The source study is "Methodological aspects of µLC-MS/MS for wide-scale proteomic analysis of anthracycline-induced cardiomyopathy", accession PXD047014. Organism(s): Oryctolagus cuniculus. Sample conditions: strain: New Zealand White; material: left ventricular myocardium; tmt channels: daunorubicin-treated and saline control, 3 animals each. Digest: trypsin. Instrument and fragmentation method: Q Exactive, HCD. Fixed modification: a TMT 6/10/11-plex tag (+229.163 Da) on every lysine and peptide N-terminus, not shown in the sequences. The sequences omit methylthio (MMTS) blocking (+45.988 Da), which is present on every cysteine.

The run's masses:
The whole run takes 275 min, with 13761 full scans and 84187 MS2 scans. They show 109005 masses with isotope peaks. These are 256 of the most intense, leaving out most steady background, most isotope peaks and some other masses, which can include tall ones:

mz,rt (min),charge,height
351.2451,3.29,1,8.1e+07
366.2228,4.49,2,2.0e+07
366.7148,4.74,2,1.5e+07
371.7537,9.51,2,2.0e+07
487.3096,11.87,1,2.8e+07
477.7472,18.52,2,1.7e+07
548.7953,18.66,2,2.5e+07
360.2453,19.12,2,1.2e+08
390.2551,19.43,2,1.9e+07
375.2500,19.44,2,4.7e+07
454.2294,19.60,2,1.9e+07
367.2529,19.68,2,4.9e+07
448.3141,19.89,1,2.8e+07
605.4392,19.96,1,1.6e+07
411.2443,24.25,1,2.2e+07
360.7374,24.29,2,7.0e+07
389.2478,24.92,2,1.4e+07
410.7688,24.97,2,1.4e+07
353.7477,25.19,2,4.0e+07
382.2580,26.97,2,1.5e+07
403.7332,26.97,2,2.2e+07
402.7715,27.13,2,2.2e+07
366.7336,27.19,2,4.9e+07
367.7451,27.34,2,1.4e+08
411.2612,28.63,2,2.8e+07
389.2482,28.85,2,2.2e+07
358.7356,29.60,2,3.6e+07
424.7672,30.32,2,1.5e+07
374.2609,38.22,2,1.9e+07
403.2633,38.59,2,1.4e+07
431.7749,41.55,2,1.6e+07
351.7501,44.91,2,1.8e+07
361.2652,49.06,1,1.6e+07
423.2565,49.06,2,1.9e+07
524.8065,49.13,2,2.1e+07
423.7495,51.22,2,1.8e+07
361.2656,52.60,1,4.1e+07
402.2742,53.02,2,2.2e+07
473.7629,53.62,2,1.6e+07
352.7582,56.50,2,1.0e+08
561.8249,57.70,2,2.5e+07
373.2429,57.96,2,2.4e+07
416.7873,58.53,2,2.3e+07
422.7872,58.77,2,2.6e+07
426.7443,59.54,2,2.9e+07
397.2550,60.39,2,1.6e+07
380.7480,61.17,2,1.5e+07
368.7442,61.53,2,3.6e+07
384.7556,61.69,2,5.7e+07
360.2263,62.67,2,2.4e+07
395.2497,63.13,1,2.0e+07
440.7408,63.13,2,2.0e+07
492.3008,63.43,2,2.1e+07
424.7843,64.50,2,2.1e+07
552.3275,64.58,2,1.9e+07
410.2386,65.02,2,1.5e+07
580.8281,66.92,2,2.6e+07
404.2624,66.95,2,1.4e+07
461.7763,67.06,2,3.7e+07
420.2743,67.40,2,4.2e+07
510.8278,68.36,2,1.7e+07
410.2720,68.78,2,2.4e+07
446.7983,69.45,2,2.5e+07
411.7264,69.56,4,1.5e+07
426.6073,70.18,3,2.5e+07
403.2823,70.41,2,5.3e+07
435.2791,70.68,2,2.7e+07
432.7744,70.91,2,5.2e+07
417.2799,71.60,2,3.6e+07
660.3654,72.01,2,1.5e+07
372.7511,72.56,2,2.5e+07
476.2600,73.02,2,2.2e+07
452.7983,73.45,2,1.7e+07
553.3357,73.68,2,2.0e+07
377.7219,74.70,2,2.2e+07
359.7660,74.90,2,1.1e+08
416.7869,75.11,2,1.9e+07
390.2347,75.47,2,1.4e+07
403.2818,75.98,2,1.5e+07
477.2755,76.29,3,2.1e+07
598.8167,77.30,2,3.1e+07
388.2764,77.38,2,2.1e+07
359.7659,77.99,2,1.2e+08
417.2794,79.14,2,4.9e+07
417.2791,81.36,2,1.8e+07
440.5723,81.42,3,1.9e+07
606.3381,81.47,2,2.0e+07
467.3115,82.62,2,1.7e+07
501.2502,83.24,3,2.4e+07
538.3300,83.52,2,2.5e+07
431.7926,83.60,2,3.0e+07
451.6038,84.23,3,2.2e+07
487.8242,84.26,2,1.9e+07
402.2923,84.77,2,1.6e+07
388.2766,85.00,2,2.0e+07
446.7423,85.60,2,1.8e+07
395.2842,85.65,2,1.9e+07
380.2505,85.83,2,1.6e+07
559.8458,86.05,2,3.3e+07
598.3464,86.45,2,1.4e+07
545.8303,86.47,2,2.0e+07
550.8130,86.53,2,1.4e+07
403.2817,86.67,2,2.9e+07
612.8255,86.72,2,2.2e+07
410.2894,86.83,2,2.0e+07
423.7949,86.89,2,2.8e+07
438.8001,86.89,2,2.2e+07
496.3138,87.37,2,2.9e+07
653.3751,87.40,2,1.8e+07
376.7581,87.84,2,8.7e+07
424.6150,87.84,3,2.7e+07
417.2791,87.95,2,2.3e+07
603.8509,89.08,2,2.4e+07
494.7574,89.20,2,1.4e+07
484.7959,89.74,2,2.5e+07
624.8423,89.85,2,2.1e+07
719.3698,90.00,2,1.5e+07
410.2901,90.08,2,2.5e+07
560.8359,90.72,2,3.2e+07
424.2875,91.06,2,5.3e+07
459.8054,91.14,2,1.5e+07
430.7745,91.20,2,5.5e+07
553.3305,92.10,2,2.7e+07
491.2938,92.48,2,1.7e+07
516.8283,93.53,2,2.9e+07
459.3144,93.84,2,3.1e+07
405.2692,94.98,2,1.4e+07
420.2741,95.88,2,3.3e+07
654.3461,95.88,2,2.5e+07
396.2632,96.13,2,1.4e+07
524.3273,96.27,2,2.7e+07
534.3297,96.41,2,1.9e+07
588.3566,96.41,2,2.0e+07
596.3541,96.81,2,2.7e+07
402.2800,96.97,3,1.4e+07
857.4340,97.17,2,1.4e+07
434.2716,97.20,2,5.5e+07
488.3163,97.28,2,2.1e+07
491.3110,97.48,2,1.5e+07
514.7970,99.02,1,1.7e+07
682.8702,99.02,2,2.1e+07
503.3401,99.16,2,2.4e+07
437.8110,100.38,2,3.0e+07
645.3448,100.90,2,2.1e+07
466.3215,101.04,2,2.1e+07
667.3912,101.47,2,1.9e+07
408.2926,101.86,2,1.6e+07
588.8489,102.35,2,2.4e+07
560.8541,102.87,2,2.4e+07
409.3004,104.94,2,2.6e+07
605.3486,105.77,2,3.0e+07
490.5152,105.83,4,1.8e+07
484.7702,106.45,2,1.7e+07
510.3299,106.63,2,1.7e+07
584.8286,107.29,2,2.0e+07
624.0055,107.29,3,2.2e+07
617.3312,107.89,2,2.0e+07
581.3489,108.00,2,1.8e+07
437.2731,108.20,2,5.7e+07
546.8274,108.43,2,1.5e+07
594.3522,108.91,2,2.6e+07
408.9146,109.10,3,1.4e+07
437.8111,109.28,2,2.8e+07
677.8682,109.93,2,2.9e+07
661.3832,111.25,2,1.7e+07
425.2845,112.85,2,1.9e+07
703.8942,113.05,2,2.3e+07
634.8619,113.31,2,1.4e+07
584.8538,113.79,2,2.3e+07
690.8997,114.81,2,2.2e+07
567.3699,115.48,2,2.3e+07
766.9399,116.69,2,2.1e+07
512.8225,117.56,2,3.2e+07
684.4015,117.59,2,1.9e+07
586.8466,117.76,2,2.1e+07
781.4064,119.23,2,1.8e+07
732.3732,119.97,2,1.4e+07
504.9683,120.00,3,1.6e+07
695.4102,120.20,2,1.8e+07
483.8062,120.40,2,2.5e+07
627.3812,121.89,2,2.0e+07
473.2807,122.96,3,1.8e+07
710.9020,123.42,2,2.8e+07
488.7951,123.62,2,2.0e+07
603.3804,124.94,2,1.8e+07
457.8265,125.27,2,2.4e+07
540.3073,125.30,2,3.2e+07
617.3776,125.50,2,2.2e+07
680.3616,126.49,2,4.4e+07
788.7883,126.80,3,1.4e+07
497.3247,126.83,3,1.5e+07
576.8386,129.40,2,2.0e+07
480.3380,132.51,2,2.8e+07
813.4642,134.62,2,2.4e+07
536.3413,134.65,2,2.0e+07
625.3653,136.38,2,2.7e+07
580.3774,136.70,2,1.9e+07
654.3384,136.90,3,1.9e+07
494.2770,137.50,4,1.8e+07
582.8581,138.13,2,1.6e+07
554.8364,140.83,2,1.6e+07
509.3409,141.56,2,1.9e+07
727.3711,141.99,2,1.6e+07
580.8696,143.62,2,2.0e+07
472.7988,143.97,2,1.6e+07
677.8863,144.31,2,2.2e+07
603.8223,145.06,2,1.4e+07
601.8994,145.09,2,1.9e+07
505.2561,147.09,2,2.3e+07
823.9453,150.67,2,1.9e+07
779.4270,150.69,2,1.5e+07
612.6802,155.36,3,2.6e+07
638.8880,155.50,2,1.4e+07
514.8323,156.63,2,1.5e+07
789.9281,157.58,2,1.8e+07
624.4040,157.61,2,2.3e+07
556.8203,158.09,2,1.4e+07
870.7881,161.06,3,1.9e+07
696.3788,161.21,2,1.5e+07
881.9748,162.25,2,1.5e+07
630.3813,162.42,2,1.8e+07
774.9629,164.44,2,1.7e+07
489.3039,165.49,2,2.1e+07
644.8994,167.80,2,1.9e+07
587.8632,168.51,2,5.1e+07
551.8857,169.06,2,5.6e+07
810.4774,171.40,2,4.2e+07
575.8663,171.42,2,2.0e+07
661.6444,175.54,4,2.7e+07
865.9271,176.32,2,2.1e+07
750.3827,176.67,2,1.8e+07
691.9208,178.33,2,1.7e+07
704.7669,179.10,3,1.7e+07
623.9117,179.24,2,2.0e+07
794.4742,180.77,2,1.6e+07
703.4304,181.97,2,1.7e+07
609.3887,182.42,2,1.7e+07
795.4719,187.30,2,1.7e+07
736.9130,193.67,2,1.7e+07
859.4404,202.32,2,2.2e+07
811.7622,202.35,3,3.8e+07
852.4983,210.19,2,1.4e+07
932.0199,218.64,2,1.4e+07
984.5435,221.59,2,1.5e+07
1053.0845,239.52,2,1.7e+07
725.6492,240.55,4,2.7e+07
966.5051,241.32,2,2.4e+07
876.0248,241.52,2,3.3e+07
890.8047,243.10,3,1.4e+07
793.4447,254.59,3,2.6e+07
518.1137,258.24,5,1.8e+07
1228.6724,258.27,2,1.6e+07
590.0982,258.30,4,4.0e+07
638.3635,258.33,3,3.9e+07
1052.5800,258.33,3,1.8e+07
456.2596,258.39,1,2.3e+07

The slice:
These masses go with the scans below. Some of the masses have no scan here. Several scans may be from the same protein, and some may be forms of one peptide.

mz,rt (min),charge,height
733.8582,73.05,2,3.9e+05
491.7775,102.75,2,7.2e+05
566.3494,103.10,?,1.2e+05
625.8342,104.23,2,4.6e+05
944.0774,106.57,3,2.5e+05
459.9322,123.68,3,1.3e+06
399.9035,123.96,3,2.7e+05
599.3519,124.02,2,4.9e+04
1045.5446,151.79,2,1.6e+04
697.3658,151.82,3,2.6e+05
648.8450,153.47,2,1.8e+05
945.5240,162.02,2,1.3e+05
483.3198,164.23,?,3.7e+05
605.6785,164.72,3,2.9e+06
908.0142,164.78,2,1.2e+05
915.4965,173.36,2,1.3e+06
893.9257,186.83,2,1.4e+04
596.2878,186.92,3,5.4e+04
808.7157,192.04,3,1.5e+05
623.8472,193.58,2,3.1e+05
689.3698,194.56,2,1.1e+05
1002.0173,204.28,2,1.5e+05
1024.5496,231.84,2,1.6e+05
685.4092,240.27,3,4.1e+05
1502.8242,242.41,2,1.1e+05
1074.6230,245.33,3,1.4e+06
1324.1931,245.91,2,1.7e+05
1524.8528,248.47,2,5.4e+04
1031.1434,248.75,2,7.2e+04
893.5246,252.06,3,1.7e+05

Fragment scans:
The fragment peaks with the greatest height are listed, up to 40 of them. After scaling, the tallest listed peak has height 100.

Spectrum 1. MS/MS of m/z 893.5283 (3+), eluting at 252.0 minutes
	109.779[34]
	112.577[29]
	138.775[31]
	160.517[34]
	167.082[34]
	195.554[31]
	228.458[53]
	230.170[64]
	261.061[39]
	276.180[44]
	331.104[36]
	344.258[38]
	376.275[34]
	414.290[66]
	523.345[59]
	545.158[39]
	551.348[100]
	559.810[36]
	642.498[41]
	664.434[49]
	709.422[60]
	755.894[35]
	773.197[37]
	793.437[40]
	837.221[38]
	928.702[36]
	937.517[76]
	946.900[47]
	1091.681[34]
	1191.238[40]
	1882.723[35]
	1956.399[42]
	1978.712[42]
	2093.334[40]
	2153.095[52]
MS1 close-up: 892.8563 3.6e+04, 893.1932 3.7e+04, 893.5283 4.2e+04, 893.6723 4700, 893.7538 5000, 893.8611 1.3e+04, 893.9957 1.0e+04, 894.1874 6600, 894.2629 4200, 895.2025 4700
Annotation: y1 = 376.275 | y2 = 523.345 | y3 = 709.422 | y5 = 937.517 | y11^2 = 793.437 | b2 = 414.290 | b3 = 551.348 | b3^2 = 276.180 | b4 = 664.434 | b8 = 1091.681 | tag ion = 230.170
Sequence: IAHILNLSPPLNLNPMWFK isolated at M+2
Probability: 90%

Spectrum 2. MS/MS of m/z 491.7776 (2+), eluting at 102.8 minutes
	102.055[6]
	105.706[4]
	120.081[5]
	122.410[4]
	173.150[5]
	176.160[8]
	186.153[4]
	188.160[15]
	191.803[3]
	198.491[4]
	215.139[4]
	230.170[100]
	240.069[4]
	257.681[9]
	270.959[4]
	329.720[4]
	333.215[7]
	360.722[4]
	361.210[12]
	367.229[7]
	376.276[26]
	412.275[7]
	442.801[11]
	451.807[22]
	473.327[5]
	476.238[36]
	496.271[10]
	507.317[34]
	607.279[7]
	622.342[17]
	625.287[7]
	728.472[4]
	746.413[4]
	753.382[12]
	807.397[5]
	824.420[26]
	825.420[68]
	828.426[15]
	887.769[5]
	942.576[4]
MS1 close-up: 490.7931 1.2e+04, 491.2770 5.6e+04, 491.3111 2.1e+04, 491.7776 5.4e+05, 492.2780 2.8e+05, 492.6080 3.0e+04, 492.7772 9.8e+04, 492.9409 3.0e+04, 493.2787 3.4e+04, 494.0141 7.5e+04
Annotation: no assignments
Sequence: unassigned

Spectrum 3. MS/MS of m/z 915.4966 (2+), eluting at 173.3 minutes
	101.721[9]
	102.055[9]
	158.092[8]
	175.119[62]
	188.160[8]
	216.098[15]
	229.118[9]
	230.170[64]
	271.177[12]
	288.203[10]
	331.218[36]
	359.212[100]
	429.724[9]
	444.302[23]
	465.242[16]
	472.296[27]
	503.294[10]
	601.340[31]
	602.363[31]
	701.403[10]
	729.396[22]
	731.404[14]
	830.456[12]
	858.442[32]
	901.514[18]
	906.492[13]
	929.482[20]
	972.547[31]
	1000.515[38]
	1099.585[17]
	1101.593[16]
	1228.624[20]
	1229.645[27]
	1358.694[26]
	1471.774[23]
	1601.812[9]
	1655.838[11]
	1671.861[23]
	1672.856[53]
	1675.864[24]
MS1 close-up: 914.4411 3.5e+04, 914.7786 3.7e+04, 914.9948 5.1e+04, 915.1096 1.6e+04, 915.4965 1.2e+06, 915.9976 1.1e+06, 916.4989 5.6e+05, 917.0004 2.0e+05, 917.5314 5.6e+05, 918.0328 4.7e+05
Annotation: y1 = 175.119 | y2 = 288.203 | y4 = 503.294 | y5 = 602.363 | y6 = 731.404 | y8 = 901.514 | y9 = 972.547 | y10 = 1101.593 | y11 = 1229.645 | y12 = 1358.694 | y13 = 1471.774 | b1 = 359.212 | b2 = 472.296 | b3 = 601.340 | b4 = 729.396 | b5 = 858.442 | b6 = 929.482 | b7 = 1000.515 | b8 = 1099.585 | b9 = 1228.624 | y1-17 = 158.092 | y2-17 = 271.177 | a1 = 331.218 | a2 = 444.302 | a4 = 701.403 | p-18^2 = 906.492 | internal-SQ = 216.098 | internal-VE = 229.118 | imm(E) = 102.055 | tag ion = 230.170
Sequence: EIEQEAAVEVSQLR
Probability: 99%

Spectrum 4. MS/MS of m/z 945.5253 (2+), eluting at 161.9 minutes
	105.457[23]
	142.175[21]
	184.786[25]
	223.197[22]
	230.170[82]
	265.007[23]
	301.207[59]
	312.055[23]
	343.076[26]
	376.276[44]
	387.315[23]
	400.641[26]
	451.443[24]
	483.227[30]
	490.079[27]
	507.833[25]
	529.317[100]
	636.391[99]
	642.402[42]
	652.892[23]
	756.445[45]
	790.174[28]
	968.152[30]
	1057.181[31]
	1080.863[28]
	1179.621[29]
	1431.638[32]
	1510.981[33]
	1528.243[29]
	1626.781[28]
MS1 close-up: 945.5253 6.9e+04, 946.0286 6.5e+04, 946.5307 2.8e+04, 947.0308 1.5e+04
Annotation: y1 = 376.276 | y3 = 636.391 | b1 = 301.207 | b3 = 529.317 | b4 = 642.402 | b5 = 756.445 | tag ion = 230.170
Sequence: AIDINPDSAQPYK
Probability: 99%

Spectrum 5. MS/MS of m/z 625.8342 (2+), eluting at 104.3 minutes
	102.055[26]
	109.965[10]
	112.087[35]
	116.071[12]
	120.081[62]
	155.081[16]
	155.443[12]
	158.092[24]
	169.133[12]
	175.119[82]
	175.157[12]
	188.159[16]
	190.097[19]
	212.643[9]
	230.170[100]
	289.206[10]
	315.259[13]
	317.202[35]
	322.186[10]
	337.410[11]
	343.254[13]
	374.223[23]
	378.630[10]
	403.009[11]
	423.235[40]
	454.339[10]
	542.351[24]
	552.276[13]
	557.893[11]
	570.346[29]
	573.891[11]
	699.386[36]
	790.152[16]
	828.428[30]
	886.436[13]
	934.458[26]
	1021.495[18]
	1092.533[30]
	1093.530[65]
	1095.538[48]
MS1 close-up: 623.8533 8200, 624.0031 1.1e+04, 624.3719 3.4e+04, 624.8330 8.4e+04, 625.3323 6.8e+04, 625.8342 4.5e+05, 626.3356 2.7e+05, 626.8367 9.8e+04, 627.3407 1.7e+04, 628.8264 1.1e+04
Annotation: y1 = 175.119 | y2 = 322.186 | y3 = 423.235 | y4 = 552.276 | y8 = 934.458 | b1 = 317.202 | b2 = 374.223 | b4 = 570.346 | b5 = 699.386 | b6 = 828.428 | y1-17 = 158.092 | a1 = 289.206 | a4 = 542.351 | internal-GP = 155.081 | imm(E) = 102.055 | imm(R-17) = 112.087 | imm(F) = 120.081 | tag ion = 230.170
Sequence: SGPVEETFR
Probability: 99%

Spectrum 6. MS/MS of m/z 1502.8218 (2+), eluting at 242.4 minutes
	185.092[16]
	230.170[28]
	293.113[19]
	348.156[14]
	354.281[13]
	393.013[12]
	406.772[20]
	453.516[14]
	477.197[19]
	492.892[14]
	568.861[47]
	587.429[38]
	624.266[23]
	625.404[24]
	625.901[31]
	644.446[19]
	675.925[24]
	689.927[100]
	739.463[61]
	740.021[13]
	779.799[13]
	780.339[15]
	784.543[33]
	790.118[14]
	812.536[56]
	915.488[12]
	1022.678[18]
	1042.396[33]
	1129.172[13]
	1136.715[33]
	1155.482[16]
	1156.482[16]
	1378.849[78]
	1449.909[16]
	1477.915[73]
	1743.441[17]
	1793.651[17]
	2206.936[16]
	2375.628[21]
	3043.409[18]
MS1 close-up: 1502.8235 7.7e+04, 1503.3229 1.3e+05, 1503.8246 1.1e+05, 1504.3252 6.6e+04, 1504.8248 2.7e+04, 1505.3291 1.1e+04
Annotation: b1 = 587.429 | b2 = 644.446 | b4 = 812.536 | b6 = 1022.678 | b7 = 1136.715 | b9 = 1378.849 | b10 = 1477.915 | a4 = 784.543 | internal-PSY = 348.156 | internal-PSYE = 477.197 | internal-PSYEF = 624.266 | tag ion = 230.170
Sequence: KGPAPLNLEVPSYEFTSDDLVVVG
Probability: 90%

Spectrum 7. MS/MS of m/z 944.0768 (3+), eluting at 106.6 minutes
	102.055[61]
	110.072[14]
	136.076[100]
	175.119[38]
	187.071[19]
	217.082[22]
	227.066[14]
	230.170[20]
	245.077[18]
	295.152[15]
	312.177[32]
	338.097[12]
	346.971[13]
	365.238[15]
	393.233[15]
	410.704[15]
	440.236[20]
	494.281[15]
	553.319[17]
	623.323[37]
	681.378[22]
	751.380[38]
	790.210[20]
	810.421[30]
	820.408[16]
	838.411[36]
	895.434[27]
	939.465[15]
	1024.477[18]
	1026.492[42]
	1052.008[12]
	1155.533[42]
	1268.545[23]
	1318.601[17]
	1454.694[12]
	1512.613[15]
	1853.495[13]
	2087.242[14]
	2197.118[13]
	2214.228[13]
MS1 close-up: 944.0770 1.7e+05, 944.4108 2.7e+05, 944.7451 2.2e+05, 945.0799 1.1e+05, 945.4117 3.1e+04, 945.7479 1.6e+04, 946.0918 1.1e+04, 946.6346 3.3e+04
Annotation: y1 = 175.119 | y2 = 312.177 | y3 = 440.236 | y4 = 553.319 | y5 = 681.378 | y6 = 810.421 | y7 = 939.465 | y8 = 1026.492 | y9 = 1155.533 | y10 = 1318.601 | b1 = 393.233 | b2 = 494.281 | b3 = 623.323 | b4 = 751.380 | b5 = 838.411 | b6 = 895.434 | b7 = 1024.477 | b9 = 1268.545 | b11 = 1512.613 | y2-17 = 295.152 | b5-18 = 820.408 | a1 = 365.238 | internal-GE = 187.071 | internal-ES = 217.082 | internal-ED-18 = 227.066 | internal-ED = 245.077 | imm(E) = 102.055 | imm(H) = 110.072 | imm(Y) = 136.076 | tag ion = 230.170
Sequence: YTEQSGEEDEDYESEEQLQHR
Probability: 99%

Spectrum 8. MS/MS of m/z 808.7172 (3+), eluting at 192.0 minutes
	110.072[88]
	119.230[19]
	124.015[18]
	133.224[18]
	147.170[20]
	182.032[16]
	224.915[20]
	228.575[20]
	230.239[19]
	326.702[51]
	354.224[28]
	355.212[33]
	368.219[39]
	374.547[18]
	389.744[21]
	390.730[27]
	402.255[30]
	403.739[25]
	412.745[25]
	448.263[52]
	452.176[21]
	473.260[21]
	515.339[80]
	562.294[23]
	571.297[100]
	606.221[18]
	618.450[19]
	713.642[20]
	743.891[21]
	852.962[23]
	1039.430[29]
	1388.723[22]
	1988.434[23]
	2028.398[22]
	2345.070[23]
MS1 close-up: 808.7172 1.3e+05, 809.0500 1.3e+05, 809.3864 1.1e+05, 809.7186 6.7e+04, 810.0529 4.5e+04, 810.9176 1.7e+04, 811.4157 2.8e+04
Annotation: y3 = 452.176 | y10 = 1039.430 | b2 = 402.255 | b3 = 515.339 | b4^2 = 326.702 | b6^2 = 412.745 | b7^2 = 448.263 | b9^2 = 571.297 | b5-18^2 = 368.219 | b6-18^2 = 403.739 | b9-18^2 = 562.294 | imm(H) = 110.072
Sequence: TAIHTAAMDMLGGSGIESQCR
Probability: 90%

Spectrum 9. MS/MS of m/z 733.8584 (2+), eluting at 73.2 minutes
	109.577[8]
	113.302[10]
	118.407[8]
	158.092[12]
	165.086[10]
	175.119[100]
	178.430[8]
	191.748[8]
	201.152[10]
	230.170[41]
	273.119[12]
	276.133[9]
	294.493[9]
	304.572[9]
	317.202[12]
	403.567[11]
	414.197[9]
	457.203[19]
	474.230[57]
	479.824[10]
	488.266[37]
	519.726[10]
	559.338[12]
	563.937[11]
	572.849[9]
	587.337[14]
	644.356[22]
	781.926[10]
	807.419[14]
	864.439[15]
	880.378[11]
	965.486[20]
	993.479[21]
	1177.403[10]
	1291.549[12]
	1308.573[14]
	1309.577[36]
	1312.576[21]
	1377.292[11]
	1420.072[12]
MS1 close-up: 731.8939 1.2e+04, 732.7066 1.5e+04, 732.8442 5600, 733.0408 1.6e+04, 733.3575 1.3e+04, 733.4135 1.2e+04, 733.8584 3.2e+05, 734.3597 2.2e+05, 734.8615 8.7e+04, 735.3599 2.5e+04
Annotation: y1 = 175.119 | y4 = 474.230 | y8 = 880.378 | b1 = 317.202 | b3 = 488.266 | b4 = 587.337 | b5 = 644.356 | b6 = 807.419 | b7 = 864.439 | b8 = 993.479 | y1-17 = 158.092 | y2-17 = 273.119 | y4-17 = 457.203 | a4 = 559.338 | a8 = 965.486 | tag ion = 230.170
Sequence: SGNVGYGEPSDR
Probability: 99%

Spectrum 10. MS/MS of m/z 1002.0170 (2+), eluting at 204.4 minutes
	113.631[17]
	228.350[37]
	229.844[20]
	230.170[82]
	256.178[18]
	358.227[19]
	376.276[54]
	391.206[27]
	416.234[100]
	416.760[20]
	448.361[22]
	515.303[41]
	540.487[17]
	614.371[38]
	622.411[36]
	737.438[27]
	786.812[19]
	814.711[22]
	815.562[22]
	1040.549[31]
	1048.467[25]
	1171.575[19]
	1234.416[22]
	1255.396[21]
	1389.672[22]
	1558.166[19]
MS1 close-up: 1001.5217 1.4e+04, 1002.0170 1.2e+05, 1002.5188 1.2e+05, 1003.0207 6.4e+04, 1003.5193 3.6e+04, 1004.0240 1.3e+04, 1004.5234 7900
Annotation: y1 = 376.276 | y3 = 622.411 | y4 = 737.438 | y7 = 1040.549 | y8 = 1171.575 | y10 = 1389.672 | b2 = 416.234 | b3 = 515.303 | b4 = 614.371 | tag ion = 230.170
Sequence: ADVVMSMSTDDFVK
Probability: 99%

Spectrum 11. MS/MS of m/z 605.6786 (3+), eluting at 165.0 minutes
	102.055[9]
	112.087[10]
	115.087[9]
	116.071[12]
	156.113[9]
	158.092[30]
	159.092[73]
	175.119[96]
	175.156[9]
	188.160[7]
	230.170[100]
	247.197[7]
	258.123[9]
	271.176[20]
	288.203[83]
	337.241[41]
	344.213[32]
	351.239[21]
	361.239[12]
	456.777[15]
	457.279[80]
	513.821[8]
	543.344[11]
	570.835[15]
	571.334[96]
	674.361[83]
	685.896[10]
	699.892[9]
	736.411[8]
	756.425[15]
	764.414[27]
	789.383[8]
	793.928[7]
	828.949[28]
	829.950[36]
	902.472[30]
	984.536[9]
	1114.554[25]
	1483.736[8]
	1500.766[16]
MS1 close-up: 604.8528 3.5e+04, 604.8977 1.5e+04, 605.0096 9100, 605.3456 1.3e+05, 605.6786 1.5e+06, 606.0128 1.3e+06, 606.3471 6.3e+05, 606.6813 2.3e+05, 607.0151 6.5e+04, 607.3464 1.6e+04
Annotation: y1 = 175.119 | y2 = 288.203 | y5 = 674.361 | y6 = 789.383 | y7 = 902.472 | y9 = 1114.554 | y10^2 = 736.411 | b1 = 344.213 | b2^2 = 351.239 | b4^2 = 457.279 | b5^2 = 513.821 | b6^2 = 571.334 | b8^2 = 699.892 | b9^2 = 764.414 | y1-17 = 158.092 | y2-17 = 271.176 | internal-AW = 258.123 | imm(E) = 102.055 | imm(R-17) = 112.087 | imm(W) = 159.092 | tag ion = 230.170
Sequence: NKPDIDAWELR
Probability: 99%

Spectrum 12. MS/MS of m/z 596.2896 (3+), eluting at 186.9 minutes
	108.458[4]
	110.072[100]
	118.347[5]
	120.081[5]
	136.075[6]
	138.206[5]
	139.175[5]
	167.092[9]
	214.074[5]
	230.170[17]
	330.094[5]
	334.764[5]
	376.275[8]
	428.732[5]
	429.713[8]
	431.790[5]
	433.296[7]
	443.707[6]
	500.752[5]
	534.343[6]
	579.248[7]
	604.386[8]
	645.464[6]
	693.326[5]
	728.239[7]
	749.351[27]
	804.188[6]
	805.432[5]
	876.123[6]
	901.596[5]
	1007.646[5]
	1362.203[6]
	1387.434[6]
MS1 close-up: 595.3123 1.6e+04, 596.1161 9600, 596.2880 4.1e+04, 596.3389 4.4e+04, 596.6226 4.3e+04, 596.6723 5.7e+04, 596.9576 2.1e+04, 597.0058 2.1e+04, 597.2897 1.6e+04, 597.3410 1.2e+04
Annotation: y1 = 376.275 | y2 = 433.296 | y3 = 534.343 | b3 = 579.248 | b4 = 728.239 | imm(H) = 110.072 | imm(F) = 120.081 | tag ion = 230.170
Sequence: CEACHQFITGK
Probability: 98%

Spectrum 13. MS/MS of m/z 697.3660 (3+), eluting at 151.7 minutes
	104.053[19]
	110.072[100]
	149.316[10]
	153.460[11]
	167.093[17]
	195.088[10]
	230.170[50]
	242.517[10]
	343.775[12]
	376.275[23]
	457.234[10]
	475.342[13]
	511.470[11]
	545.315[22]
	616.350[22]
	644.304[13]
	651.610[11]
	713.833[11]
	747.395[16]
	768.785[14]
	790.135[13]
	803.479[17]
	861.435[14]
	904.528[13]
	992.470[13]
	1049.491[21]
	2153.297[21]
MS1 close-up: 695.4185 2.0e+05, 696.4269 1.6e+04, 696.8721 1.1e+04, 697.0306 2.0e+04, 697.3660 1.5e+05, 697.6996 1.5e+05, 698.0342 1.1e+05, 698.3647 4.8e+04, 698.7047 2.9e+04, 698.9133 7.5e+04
Annotation: y1 = 376.275 | y2 = 475.342 | y5 = 803.479 | y6 = 904.528 | b3 = 545.315 | b4 = 616.350 | b5 = 747.395 | b6 = 861.435 | b7 = 992.470 | b8 = 1049.491 | b10^2 = 644.304 | internal-GH-28 = 167.093 | internal-GH = 195.088 | imm(M) = 104.053 | imm(H) = 110.072 | tag ion = 230.170
Sequence: ISDAMNMGHTAEQVK
Probability: 99%

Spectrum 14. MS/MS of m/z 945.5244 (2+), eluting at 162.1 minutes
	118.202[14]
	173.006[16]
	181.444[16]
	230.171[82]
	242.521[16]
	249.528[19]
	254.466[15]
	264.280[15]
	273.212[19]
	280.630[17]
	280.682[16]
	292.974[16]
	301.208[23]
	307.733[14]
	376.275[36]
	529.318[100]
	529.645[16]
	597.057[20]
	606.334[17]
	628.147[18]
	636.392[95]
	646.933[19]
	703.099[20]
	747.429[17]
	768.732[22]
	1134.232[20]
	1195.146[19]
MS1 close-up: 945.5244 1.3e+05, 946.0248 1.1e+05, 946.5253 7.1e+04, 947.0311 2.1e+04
Same precursor as scan 4 and at about the same time. Shared peaks include scan 4's b1, b3, y1 and y3.
Annotation: y1 = 376.275 | y3 = 636.392 | b1 = 301.208 | b3 = 529.318 | y4-17 = 747.429 | a1 = 273.212 | tag ion = 230.171
Sequence: AIDINPDSAQPYK
Probability: 90%

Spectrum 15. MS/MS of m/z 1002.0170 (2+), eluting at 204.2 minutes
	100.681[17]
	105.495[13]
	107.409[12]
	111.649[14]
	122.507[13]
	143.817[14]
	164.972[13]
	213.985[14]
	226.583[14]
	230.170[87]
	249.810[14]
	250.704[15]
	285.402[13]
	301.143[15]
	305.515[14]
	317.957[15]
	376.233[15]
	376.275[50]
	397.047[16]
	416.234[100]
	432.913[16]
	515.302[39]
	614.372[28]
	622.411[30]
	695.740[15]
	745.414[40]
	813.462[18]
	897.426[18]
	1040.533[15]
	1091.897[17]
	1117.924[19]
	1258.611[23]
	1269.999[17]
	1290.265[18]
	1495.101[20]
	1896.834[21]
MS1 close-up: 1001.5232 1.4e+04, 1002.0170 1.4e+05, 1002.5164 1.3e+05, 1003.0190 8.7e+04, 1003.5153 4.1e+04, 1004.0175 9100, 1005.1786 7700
Same precursor as scan 10 and at about the same time. Recurring here: scan 10's b2, b3, b4, y1, y3 and y7.
Annotation: y1 = 376.275 | y3 = 622.411 | y7 = 1040.533 | y9 = 1258.611 | b2 = 416.234 | b3 = 515.302 | b4 = 614.372 | b5 = 745.414 | tag ion = 230.170
Sequence: ADVVMSMSTDDFVK
Probability: 99%

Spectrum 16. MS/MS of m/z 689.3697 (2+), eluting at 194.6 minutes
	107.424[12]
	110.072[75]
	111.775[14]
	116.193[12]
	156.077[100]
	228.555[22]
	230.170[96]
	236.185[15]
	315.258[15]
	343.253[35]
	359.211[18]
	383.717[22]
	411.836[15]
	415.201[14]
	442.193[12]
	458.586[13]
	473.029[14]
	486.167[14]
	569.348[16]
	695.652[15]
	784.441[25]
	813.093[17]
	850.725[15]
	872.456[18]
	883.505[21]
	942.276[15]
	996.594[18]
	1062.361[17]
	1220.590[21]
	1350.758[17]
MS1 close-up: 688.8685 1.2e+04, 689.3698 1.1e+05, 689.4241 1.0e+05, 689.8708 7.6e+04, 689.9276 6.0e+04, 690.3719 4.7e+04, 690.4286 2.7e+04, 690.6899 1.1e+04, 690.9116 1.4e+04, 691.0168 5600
Annotation: no assignments
Sequence: unidentified

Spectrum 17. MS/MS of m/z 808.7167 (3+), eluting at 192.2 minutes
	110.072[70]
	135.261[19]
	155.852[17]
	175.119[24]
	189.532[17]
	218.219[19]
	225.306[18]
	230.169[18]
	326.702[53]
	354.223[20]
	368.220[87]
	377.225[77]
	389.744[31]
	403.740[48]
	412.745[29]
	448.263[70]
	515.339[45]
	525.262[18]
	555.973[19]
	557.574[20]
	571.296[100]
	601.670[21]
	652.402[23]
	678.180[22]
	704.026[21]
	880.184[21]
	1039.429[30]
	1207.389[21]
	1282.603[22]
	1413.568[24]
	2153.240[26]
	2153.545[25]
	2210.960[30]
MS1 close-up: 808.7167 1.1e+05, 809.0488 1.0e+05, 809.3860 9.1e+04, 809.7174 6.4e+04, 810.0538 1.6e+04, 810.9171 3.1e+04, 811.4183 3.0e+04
The same precursor as scan 8 and at about the same time. Shared peaks include that scan's b3, b4^2, b6^2, b7^2, b9^2 and y10.
Annotation: y1 = 175.119 | y10 = 1039.429 | b3 = 515.339 | b4 = 652.402 | b4^2 = 326.702 | b5^2 = 377.225 | b6^2 = 412.745 | b7^2 = 448.263 | b9^2 = 571.296 | b5-18^2 = 368.220 | b6-18^2 = 403.740 | imm(H) = 110.072 | tag ion = 230.169
Sequence: TAIHTAAMDMLGGSGIESQCR
Probability: 90%

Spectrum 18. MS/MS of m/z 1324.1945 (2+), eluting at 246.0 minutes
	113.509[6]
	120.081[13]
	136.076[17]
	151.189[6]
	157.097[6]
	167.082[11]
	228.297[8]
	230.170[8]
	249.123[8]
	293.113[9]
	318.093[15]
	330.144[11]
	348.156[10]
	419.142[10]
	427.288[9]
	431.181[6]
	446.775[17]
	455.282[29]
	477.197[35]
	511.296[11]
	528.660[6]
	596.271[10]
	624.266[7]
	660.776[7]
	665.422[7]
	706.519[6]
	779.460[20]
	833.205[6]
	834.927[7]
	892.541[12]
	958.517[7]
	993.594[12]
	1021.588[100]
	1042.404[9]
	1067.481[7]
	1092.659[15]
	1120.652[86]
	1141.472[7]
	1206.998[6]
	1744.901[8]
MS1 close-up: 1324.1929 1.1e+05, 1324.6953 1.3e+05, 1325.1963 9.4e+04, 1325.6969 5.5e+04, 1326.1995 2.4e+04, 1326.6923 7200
Compared with scan 6, the neutral mass is about 357.25 Da lighter. Shifted by that mass: that scan's b4 to 455.282 (b3 here), b6 to 665.422 (b5 here), b7 to 779.460 (b6 here), b9 to 1021.588 (b8 here), b10 to 1120.652 (b9 here).
Annotation: b3 = 455.282 | b5 = 665.422 | b6 = 779.460 | b7 = 892.541 | b8 = 1021.588 | b9 = 1120.652 | y2-18 = 157.097 | a3 = 427.288 | a8 = 993.594 | a9 = 1092.659 | internal-FT = 249.123 | internal-YE = 293.113 | internal-SDD = 318.093 | internal-PSY-18 = 330.144 | internal-PSY = 348.156 | internal-TSDD = 419.142 | internal-PSYE = 477.197 | internal-PSYEF = 624.266 | imm(F) = 120.081 | imm(Y) = 136.076 | tag ion = 230.170
Sequence: GPAPLNLEVPSYEFTSDDLVVVG
Probability: 90%

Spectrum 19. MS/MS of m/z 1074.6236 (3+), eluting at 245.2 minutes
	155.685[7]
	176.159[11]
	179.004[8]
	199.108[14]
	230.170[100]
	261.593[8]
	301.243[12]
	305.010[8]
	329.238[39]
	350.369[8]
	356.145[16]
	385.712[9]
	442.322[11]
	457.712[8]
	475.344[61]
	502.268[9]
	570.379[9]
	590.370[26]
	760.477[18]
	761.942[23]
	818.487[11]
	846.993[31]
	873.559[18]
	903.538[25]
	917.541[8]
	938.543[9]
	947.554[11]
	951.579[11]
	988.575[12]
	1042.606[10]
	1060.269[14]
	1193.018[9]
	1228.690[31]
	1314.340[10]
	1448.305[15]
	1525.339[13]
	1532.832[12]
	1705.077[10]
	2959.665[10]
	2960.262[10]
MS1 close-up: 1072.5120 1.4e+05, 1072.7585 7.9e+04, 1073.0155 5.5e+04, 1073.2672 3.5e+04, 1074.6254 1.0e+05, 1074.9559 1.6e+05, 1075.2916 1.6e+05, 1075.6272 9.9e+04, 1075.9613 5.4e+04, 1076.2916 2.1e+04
Annotation: y2 = 475.344 | y3 = 590.370 | y5 = 760.477 | y6 = 873.559 | y9 = 1228.690 | b1 = 329.238 | b2 = 442.322 | b3 = 570.379 | b11^2 = 761.942 | b12^2 = 818.487 | b13^2 = 846.993 | b14^2 = 903.538 | b6-17 = 951.579 | b15-17^2 = 938.543 | b16-18^2 = 988.575 | a1 = 301.243 | internal-PT = 199.108 | internal-PEE = 356.145 | tag ion = 230.170
Sequence: VIQELRPTLNELGISTPEELGLDKV
Probability: 99%

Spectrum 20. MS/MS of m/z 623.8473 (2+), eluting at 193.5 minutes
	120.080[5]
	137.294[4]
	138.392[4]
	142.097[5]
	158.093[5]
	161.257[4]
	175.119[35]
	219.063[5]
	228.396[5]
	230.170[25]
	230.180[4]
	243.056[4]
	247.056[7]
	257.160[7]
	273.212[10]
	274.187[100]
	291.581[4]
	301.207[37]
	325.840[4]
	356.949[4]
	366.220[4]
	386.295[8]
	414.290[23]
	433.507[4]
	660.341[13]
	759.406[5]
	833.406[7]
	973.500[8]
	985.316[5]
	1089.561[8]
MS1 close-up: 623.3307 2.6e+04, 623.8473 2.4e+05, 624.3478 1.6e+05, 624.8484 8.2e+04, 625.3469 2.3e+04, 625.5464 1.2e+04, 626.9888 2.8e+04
Annotation: y1 = 175.119 | y2 = 274.187 | y7 = 833.406 | b1 = 301.207 | b2 = 414.290 | b4 = 660.341 | b5 = 759.406 | b7 = 973.500 | y1-17 = 158.093 | y2-17 = 257.160 | a1 = 273.212 | a2 = 386.295 | internal-PC-28 = 219.063 | internal-PC = 247.056 | tag ion = 230.170
Sequence: ALPCVVDVR
Probability: 99%

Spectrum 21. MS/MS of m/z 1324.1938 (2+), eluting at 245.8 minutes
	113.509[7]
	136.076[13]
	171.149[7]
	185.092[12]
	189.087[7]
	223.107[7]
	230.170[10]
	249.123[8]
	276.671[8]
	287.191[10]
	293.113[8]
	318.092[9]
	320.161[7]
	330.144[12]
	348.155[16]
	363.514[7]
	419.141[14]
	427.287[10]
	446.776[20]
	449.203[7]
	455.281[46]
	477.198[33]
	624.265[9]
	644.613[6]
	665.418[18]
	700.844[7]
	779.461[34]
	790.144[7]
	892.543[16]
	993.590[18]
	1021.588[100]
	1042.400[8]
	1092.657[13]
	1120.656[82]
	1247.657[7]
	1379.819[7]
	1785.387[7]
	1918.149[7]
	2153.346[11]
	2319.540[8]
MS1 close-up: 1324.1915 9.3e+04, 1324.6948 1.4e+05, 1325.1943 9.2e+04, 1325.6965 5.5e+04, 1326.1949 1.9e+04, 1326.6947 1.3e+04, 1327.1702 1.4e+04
The same precursor as scan 18 and at about the same time. Recurring here: that scan's b3, b5, b6, b7, b8 and b9.
Annotation: b1 = 287.191 | b3 = 455.281 | b5 = 665.418 | b6 = 779.461 | b7 = 892.543 | b8 = 1021.588 | b9 = 1120.656 | a3 = 427.287 | a8 = 993.590 | a9 = 1092.657 | internal-PS = 185.092 | internal-TS = 189.087 | internal-FT = 249.123 | internal-YE = 293.113 | internal-SDD = 318.092 | internal-PSY-18 = 330.144 | internal-PSY = 348.155 | internal-TSDD = 419.141 | internal-PSYE = 477.198 | internal-PSYEF = 624.265 | imm(Y) = 136.076 | tag ion = 230.170
Sequence: GPAPLNLEVPSYEFTSDDLVVVG
Probability: 90%

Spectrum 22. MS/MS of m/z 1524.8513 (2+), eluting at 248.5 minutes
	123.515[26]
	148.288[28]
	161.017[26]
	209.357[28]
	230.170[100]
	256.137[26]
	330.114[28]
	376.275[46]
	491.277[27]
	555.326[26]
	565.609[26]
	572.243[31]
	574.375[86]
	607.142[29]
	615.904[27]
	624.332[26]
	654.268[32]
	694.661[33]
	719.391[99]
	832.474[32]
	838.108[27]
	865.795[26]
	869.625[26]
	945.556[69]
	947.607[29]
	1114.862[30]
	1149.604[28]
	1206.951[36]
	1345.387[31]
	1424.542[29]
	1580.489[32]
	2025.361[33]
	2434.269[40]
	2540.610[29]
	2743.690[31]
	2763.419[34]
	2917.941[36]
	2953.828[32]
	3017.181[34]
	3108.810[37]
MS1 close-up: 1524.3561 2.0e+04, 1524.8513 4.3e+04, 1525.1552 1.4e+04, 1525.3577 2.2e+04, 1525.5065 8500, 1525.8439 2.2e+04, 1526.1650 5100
Annotation: y1 = 376.275 | y3 = 574.375 | b3 = 491.277 | b5 = 719.391 | b6 = 832.474 | b7 = 945.556 | tag ion = 230.170
Sequence: FGGIDILVN[Deamidated]NASAISLTNTLETPTK
Probability: 30%
Runners-up: FGGIDILVNN[Deamidated]ASAISLTNTLETPTK 25%; FGGIDILVNNASAISLTN[Deamidated]TLETPTK 25%; another sequence or form 20%

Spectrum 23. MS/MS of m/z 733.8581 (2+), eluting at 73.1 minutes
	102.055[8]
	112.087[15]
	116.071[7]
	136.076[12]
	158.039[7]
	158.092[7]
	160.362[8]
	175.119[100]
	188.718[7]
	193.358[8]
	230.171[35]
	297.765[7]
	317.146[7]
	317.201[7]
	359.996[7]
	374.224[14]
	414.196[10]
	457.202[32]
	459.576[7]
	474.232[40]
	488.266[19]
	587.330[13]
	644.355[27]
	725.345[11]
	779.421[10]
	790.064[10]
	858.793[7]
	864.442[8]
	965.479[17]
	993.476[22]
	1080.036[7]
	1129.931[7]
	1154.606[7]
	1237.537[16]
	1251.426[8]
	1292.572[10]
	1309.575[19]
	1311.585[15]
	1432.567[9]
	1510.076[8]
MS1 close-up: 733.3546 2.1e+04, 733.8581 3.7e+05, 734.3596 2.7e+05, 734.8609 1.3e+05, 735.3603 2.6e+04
The same precursor as scan 9 and at about the same time. Recurring here: scan 9's b1, b3, b4, b5, b7, b8, y1 and y4.
Annotation: y1 = 175.119 | y4 = 474.232 | b1 = 317.201 | b2 = 374.224 | b3 = 488.266 | b4 = 587.330 | b5 = 644.355 | b7 = 864.442 | b8 = 993.476 | b11 = 1292.572 | y1-17 = 158.092 | y4-17 = 457.202 | p-17^2 = 725.345 | imm(E) = 102.055 | imm(R-17) = 112.087 | imm(Y) = 136.076 | tag ion = 230.171
Sequence: SGNVGYGEPSDR
Probability: 99%

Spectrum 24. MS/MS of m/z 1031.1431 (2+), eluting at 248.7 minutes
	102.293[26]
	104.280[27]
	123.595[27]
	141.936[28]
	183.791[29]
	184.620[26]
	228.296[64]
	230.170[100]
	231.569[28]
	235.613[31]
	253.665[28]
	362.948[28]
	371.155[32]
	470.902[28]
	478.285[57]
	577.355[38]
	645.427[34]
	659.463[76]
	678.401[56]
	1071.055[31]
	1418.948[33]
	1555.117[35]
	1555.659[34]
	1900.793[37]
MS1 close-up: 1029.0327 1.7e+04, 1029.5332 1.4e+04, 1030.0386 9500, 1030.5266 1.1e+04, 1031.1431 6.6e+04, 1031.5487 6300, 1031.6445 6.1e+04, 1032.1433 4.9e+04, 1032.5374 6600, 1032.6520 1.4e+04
Annotation: y4 = 659.463 | b2 = 478.285 | b3 = 577.355 | b4 = 678.401 | tag ion = 230.170
Sequence: FTVTPSITQVVGILK
Probability: 90%

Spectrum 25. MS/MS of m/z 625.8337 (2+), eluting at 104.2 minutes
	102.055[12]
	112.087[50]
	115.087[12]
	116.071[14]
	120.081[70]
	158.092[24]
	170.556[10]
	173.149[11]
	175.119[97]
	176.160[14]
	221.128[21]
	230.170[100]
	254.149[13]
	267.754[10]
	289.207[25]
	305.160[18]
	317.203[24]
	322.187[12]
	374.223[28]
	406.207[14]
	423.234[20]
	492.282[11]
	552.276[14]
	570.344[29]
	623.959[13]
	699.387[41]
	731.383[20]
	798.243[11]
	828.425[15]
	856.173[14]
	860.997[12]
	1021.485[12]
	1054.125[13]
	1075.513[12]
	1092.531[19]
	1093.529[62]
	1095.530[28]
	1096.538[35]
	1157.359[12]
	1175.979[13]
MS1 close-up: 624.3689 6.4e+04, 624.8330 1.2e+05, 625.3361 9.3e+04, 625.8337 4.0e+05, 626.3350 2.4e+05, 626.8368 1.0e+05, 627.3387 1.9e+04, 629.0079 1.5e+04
Same precursor as scan 5 and at about the same time. Shared peaks include scan 5's b2, b4, b5, b6, y1, y2, y3 and y4.
Annotation: y1 = 175.119 | y2 = 322.187 | y3 = 423.234 | y4 = 552.276 | b1 = 317.203 | b2 = 374.223 | b4 = 570.344 | b5 = 699.387 | b6 = 828.425 | y1-17 = 158.092 | y2-17 = 305.160 | y3-17 = 406.207 | a1 = 289.207 | internal-GPV = 254.149 | imm(E) = 102.055 | imm(R-17) = 112.087 | imm(F) = 120.081 | tag ion = 230.170
Sequence: SGPVEETFR
Probability: 99%

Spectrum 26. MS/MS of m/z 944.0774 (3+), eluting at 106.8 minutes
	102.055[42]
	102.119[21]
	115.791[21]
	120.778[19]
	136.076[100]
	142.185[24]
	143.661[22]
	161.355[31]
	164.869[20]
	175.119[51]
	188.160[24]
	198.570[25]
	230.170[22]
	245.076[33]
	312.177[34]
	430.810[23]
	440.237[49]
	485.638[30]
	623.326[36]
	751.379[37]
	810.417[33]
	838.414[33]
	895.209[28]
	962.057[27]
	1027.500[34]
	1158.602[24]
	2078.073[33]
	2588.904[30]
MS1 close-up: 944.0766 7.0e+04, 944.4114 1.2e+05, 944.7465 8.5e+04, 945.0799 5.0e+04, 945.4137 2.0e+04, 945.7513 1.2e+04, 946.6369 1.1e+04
The same precursor as scan 7 and at about the same time. Shared peaks include that scan's b3, b4, b5, y1, y2, y3 and y6.
Annotation: y1 = 175.119 | y2 = 312.177 | y3 = 440.237 | y6 = 810.417 | b3 = 623.326 | b4 = 751.379 | b5 = 838.414 | internal-ED = 245.076 | imm(E) = 102.055 | imm(Y) = 136.076 | tag ion = 230.170
Sequence: YTEQSGEEDEDYESEEQLQHR
Probability: 90%

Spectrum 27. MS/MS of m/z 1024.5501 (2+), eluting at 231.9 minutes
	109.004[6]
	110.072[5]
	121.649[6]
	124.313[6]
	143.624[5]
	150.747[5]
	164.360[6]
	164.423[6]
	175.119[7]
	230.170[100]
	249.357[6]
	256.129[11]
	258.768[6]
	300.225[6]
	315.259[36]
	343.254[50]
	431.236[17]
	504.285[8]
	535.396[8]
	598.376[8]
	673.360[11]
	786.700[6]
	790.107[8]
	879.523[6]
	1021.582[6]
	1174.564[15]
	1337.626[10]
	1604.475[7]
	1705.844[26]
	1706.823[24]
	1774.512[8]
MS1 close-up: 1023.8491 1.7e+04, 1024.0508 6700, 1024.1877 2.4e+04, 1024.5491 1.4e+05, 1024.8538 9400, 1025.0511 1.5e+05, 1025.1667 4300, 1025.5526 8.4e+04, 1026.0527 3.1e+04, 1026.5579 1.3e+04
Annotation: y1 = 175.119 | y5 = 431.236 | y7 = 673.360 | y12 = 1174.564 | y13 = 1337.626 | y17 = 1705.844 | b1 = 343.254 | b4 = 598.376 | a1 = 315.259 | internal-PGT = 256.129 | tag ion = 230.170
Sequence: LPGTIYTAAEEIEAAGGR
Probability: 90%

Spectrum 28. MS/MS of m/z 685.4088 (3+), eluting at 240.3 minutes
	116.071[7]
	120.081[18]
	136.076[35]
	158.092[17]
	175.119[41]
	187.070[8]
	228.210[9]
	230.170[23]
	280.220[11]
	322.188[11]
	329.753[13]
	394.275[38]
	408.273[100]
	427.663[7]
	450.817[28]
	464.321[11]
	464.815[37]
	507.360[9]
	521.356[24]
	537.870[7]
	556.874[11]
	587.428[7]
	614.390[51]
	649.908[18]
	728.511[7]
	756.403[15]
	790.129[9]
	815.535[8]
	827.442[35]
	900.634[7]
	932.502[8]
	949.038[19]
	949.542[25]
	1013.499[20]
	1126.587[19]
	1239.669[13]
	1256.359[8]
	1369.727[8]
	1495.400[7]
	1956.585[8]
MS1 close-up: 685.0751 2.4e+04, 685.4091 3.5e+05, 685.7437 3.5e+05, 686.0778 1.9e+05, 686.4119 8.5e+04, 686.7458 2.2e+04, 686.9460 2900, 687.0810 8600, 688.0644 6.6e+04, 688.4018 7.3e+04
Annotation: y1 = 175.119 | y2 = 322.188 | y6 = 756.403 | y7 = 827.442 | y9 = 1013.499 | y10 = 1126.587 | y11 = 1239.669 | b1 = 587.428 | b3 = 815.535 | b3^2 = 408.273 | b4^2 = 464.815 | b5^2 = 521.356 | b6^2 = 556.874 | b7^2 = 614.390 | b8^2 = 649.908 | y1-17 = 158.092 | internal-AD = 187.070 | imm(F) = 120.081 | imm(Y) = 136.076 | tag ion = 230.170
Sequence: KVEIIADAAYSIFR
Probability: 99%

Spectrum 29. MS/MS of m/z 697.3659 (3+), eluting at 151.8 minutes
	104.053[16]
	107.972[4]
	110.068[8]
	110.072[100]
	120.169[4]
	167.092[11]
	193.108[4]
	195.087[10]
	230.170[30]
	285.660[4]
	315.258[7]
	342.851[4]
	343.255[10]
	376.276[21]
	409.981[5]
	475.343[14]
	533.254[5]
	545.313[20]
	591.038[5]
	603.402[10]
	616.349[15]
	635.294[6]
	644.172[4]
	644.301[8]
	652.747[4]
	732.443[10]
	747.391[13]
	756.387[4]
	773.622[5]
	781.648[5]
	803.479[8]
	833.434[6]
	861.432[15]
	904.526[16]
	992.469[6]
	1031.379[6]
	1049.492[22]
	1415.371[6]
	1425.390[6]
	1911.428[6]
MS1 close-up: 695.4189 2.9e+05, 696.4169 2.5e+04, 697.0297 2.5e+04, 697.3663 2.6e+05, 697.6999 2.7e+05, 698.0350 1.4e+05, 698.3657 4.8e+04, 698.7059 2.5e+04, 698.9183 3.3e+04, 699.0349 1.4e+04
The same precursor as scan 13 and at about the same time. Recurring here: that scan's b6, b7, b8, b10^2, y1, y2, y5 and y6.
Annotation: y1 = 376.276 | y2 = 475.343 | y3 = 603.402 | y4 = 732.443 | y5 = 803.479 | y6 = 904.526 | b1 = 343.255 | b3 = 545.313 | b4 = 616.349 | b5 = 747.391 | b6 = 861.432 | b7 = 992.469 | b8 = 1049.492 | b10^2 = 644.301 | b10-18^2 = 635.294 | a1 = 315.258 | a6 = 833.434 | internal-GH-28 = 167.092 | internal-GH = 195.087 | imm(M) = 104.053 | imm(H) = 110.072 | tag ion = 230.170
Sequence: ISDAMNMGHTAEQVK
Probability: 99%

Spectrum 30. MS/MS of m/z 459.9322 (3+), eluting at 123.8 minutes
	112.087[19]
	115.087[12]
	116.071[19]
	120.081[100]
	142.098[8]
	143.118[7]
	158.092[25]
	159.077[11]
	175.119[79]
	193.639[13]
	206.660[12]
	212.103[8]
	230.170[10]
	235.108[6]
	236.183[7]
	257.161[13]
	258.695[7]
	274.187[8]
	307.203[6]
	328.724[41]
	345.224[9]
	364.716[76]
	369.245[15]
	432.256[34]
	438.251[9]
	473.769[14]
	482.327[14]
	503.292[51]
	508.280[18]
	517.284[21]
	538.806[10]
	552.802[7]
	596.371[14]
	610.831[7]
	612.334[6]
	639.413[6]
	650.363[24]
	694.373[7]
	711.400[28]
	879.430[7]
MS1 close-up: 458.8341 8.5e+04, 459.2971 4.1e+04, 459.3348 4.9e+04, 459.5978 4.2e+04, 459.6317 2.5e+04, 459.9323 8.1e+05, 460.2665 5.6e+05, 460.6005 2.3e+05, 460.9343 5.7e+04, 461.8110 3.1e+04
Annotation: y1 = 175.119 | y2 = 274.187 | y3 = 345.224 | y4 = 432.256 | y5 = 503.292 | y6 = 650.363 | y8 = 879.430 | b1^2 = 193.639 | b3^2 = 307.203 | b4^2 = 364.716 | b5^2 = 438.251 | b6^2 = 473.769 | b7^2 = 517.284 | b8^2 = 552.802 | y1-17 = 158.092 | y2-17 = 257.161 | b2-17 = 482.327 | b3-17 = 596.371 | b4-17 = 711.400 | b7-18^2 = 508.280 | internal-AS = 159.077 | imm(R-17) = 112.087 | imm(F) = 120.081 | tag ion = 230.170
Sequence: RLNDFASAVR
Probability: 99%

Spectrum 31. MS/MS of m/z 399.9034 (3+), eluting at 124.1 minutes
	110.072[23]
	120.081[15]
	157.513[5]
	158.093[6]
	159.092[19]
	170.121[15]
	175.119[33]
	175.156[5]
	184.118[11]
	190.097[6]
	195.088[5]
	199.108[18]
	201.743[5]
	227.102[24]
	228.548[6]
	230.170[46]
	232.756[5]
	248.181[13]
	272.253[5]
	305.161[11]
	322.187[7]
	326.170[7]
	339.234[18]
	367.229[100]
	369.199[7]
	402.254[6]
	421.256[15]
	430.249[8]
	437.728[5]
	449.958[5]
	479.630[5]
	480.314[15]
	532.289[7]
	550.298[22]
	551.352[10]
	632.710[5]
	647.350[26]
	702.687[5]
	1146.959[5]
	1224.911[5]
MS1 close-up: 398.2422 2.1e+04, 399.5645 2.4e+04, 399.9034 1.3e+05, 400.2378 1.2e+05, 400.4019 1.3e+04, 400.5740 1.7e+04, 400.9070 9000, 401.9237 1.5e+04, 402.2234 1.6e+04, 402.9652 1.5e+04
Annotation: y1 = 175.119 | y2 = 322.187 | y3 = 421.256 | y4 = 550.298 | y5 = 647.350 | b1 = 367.229 | b1^2 = 184.118 | b2 = 480.314 | b3 = 551.352 | y1-17 = 158.093 | y2-17 = 305.161 | y4-18 = 532.289 | a1 = 339.234 | internal-PE-28 = 199.108 | internal-PE = 227.102 | internal-PEV = 326.170 | imm(H) = 110.072 | imm(F) = 120.081 | tag ion = 230.170
Sequence: HLAPEVFR
Probability: 99%

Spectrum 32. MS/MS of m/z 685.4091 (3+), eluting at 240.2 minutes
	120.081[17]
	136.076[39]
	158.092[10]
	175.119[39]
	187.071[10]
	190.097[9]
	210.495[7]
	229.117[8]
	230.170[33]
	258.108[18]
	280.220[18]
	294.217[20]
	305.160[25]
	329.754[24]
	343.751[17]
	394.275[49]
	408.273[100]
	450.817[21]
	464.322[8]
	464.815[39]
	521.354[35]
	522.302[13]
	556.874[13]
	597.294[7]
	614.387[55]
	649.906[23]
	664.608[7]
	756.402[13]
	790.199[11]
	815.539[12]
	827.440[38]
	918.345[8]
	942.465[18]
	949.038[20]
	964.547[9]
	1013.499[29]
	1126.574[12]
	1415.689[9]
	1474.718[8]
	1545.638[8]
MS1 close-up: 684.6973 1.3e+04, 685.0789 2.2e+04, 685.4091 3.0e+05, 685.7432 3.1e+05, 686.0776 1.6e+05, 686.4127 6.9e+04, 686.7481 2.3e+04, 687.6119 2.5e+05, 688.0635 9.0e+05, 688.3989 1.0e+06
The same precursor as scan 28 and at about the same time. Shared peaks include scan 28's b5^2, b6^2, b7^2, b8^2, y1, y6, y7 and y9.
Annotation: y1 = 175.119 | y4 = 522.302 | y6 = 756.402 | y7 = 827.440 | y8 = 942.465 | y9 = 1013.499 | b1^2 = 294.217 | b2^2 = 343.751 | b3 = 815.539 | b3^2 = 408.273 | b4^2 = 464.815 | b5^2 = 521.354 | b6^2 = 556.874 | b7^2 = 614.387 | b8^2 = 649.906 | y1-17 = 158.092 | y2-17 = 305.160 | internal-AD = 187.071 | internal-VE = 229.117 | internal-ADA = 258.108 | imm(F) = 120.081 | imm(Y) = 136.076 | tag ion = 230.170
Sequence: KVEIIADAAYSIFR
Probability: 99%

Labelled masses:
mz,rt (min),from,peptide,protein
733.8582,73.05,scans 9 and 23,SGNVGYGEPSDR,HSDL2
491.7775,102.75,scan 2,unlabelled,-
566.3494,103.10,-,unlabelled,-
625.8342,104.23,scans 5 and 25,SGPVEETFR,HSDL2
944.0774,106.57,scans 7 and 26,YTEQSGEEDEDYESEEQLQHR,Ubiquinone biosynthesis protein (G1THF1)
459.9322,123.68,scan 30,RLNDFASAVR,COX5A
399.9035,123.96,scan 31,HLAPEVFR,ABLIM1
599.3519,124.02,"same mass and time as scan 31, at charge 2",HLAPEVFR,ABLIM1
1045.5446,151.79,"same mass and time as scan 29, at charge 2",ISDAMNMGHTAEQVK,Ubiquinone biosynthesis protein (G1THF1)
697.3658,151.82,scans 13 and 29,ISDAMNMGHTAEQVK,Ubiquinone biosynthesis protein (G1THF1)
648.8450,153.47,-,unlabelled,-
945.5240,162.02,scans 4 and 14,AIDINPDSAQPYK,ST13
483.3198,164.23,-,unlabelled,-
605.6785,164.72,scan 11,NKPDIDAWELR,COX5A
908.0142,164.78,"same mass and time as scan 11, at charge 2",NKPDIDAWELR,COX5A
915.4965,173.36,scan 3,EIEQEAAVEVSQLR,"Cytochrome b-c1 complex subunit Rieske, mitochondrial (U3KMU6)"
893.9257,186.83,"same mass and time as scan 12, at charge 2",CEACHQFITGK,ABLIM1
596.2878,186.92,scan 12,CEACHQFITGK,ABLIM1
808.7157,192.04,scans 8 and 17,TAIHTAAMDMLGGSGIESQCR,HSDL2
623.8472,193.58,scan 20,ALPCVVDVR,HSDL2
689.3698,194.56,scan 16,unlabelled,-
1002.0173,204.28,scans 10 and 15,ADVVMSMSTDDFVK,HSDL2
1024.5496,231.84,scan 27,LPGTIYTAAEEIEAAGGR,HSDL2
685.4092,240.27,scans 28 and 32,KVEIIADAAYSIFR,HSDL2
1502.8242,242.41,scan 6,KGPAPLNLEVPSYEFTSDDLVVVG,"Cytochrome b-c1 complex subunit Rieske, mitochondrial (U3KMU6)"
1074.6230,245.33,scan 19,VIQELRPTLNELGISTPEELGLDKV,COX5A
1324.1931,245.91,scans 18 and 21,GPAPLNLEVPSYEFTSDDLVVVG,"Cytochrome b-c1 complex subunit Rieske, mitochondrial (U3KMU6)"
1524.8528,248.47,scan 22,FGGIDILVN[Deamidated]NASAISLTNTLETPTK (only a guess),"HSDL2, if the peptide is right"
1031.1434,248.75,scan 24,FTVTPSITQVVGILK,CAPZA2
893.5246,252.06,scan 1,IAHILNLSPPLNLNPMWFK isolated at M+2,HSDL2

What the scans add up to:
- Scans 1, 5, 8, 9, 10, 15, 17, 20, 23, 25, 27, 28 and 32: 8 peptides of Hydroxysteroid dehydrogenase-like protein 2 (HSDL2, G1TCE9). These scans cover residues 50-76, 145-163, 199-233, 308-316 and 354-379 of its 419 residues. Scan 22 may belong here too.
- Scans 3, 6, 18 and 21: 3 peptides of Cytochrome b-c1 complex subunit Rieske, mitochondrial (U3KMU6). These scans cover residues 44-57 and 112-135 of its 135 residues.
- Scans 7, 13, 26 and 29: 2 peptides of Ubiquinone biosynthesis protein (G1THF1). These scans cover residues 64-84 and 148-162 of its 225 residues.
- Scans 11, 19 and 30: 3 peptides of Cytochrome c oxidase subunit 5A, mitochondrial (COX5A, G1TZN7). These scans cover residues 93-103, 130-139 and 158-182 of its 182 residues.
- Scans 12 and 31: 2 peptides of Actin binding LIM protein 1 (ABLIM1, G1U0Q0). These scans cover residues 285-295 and 796-803 of its 831 residues.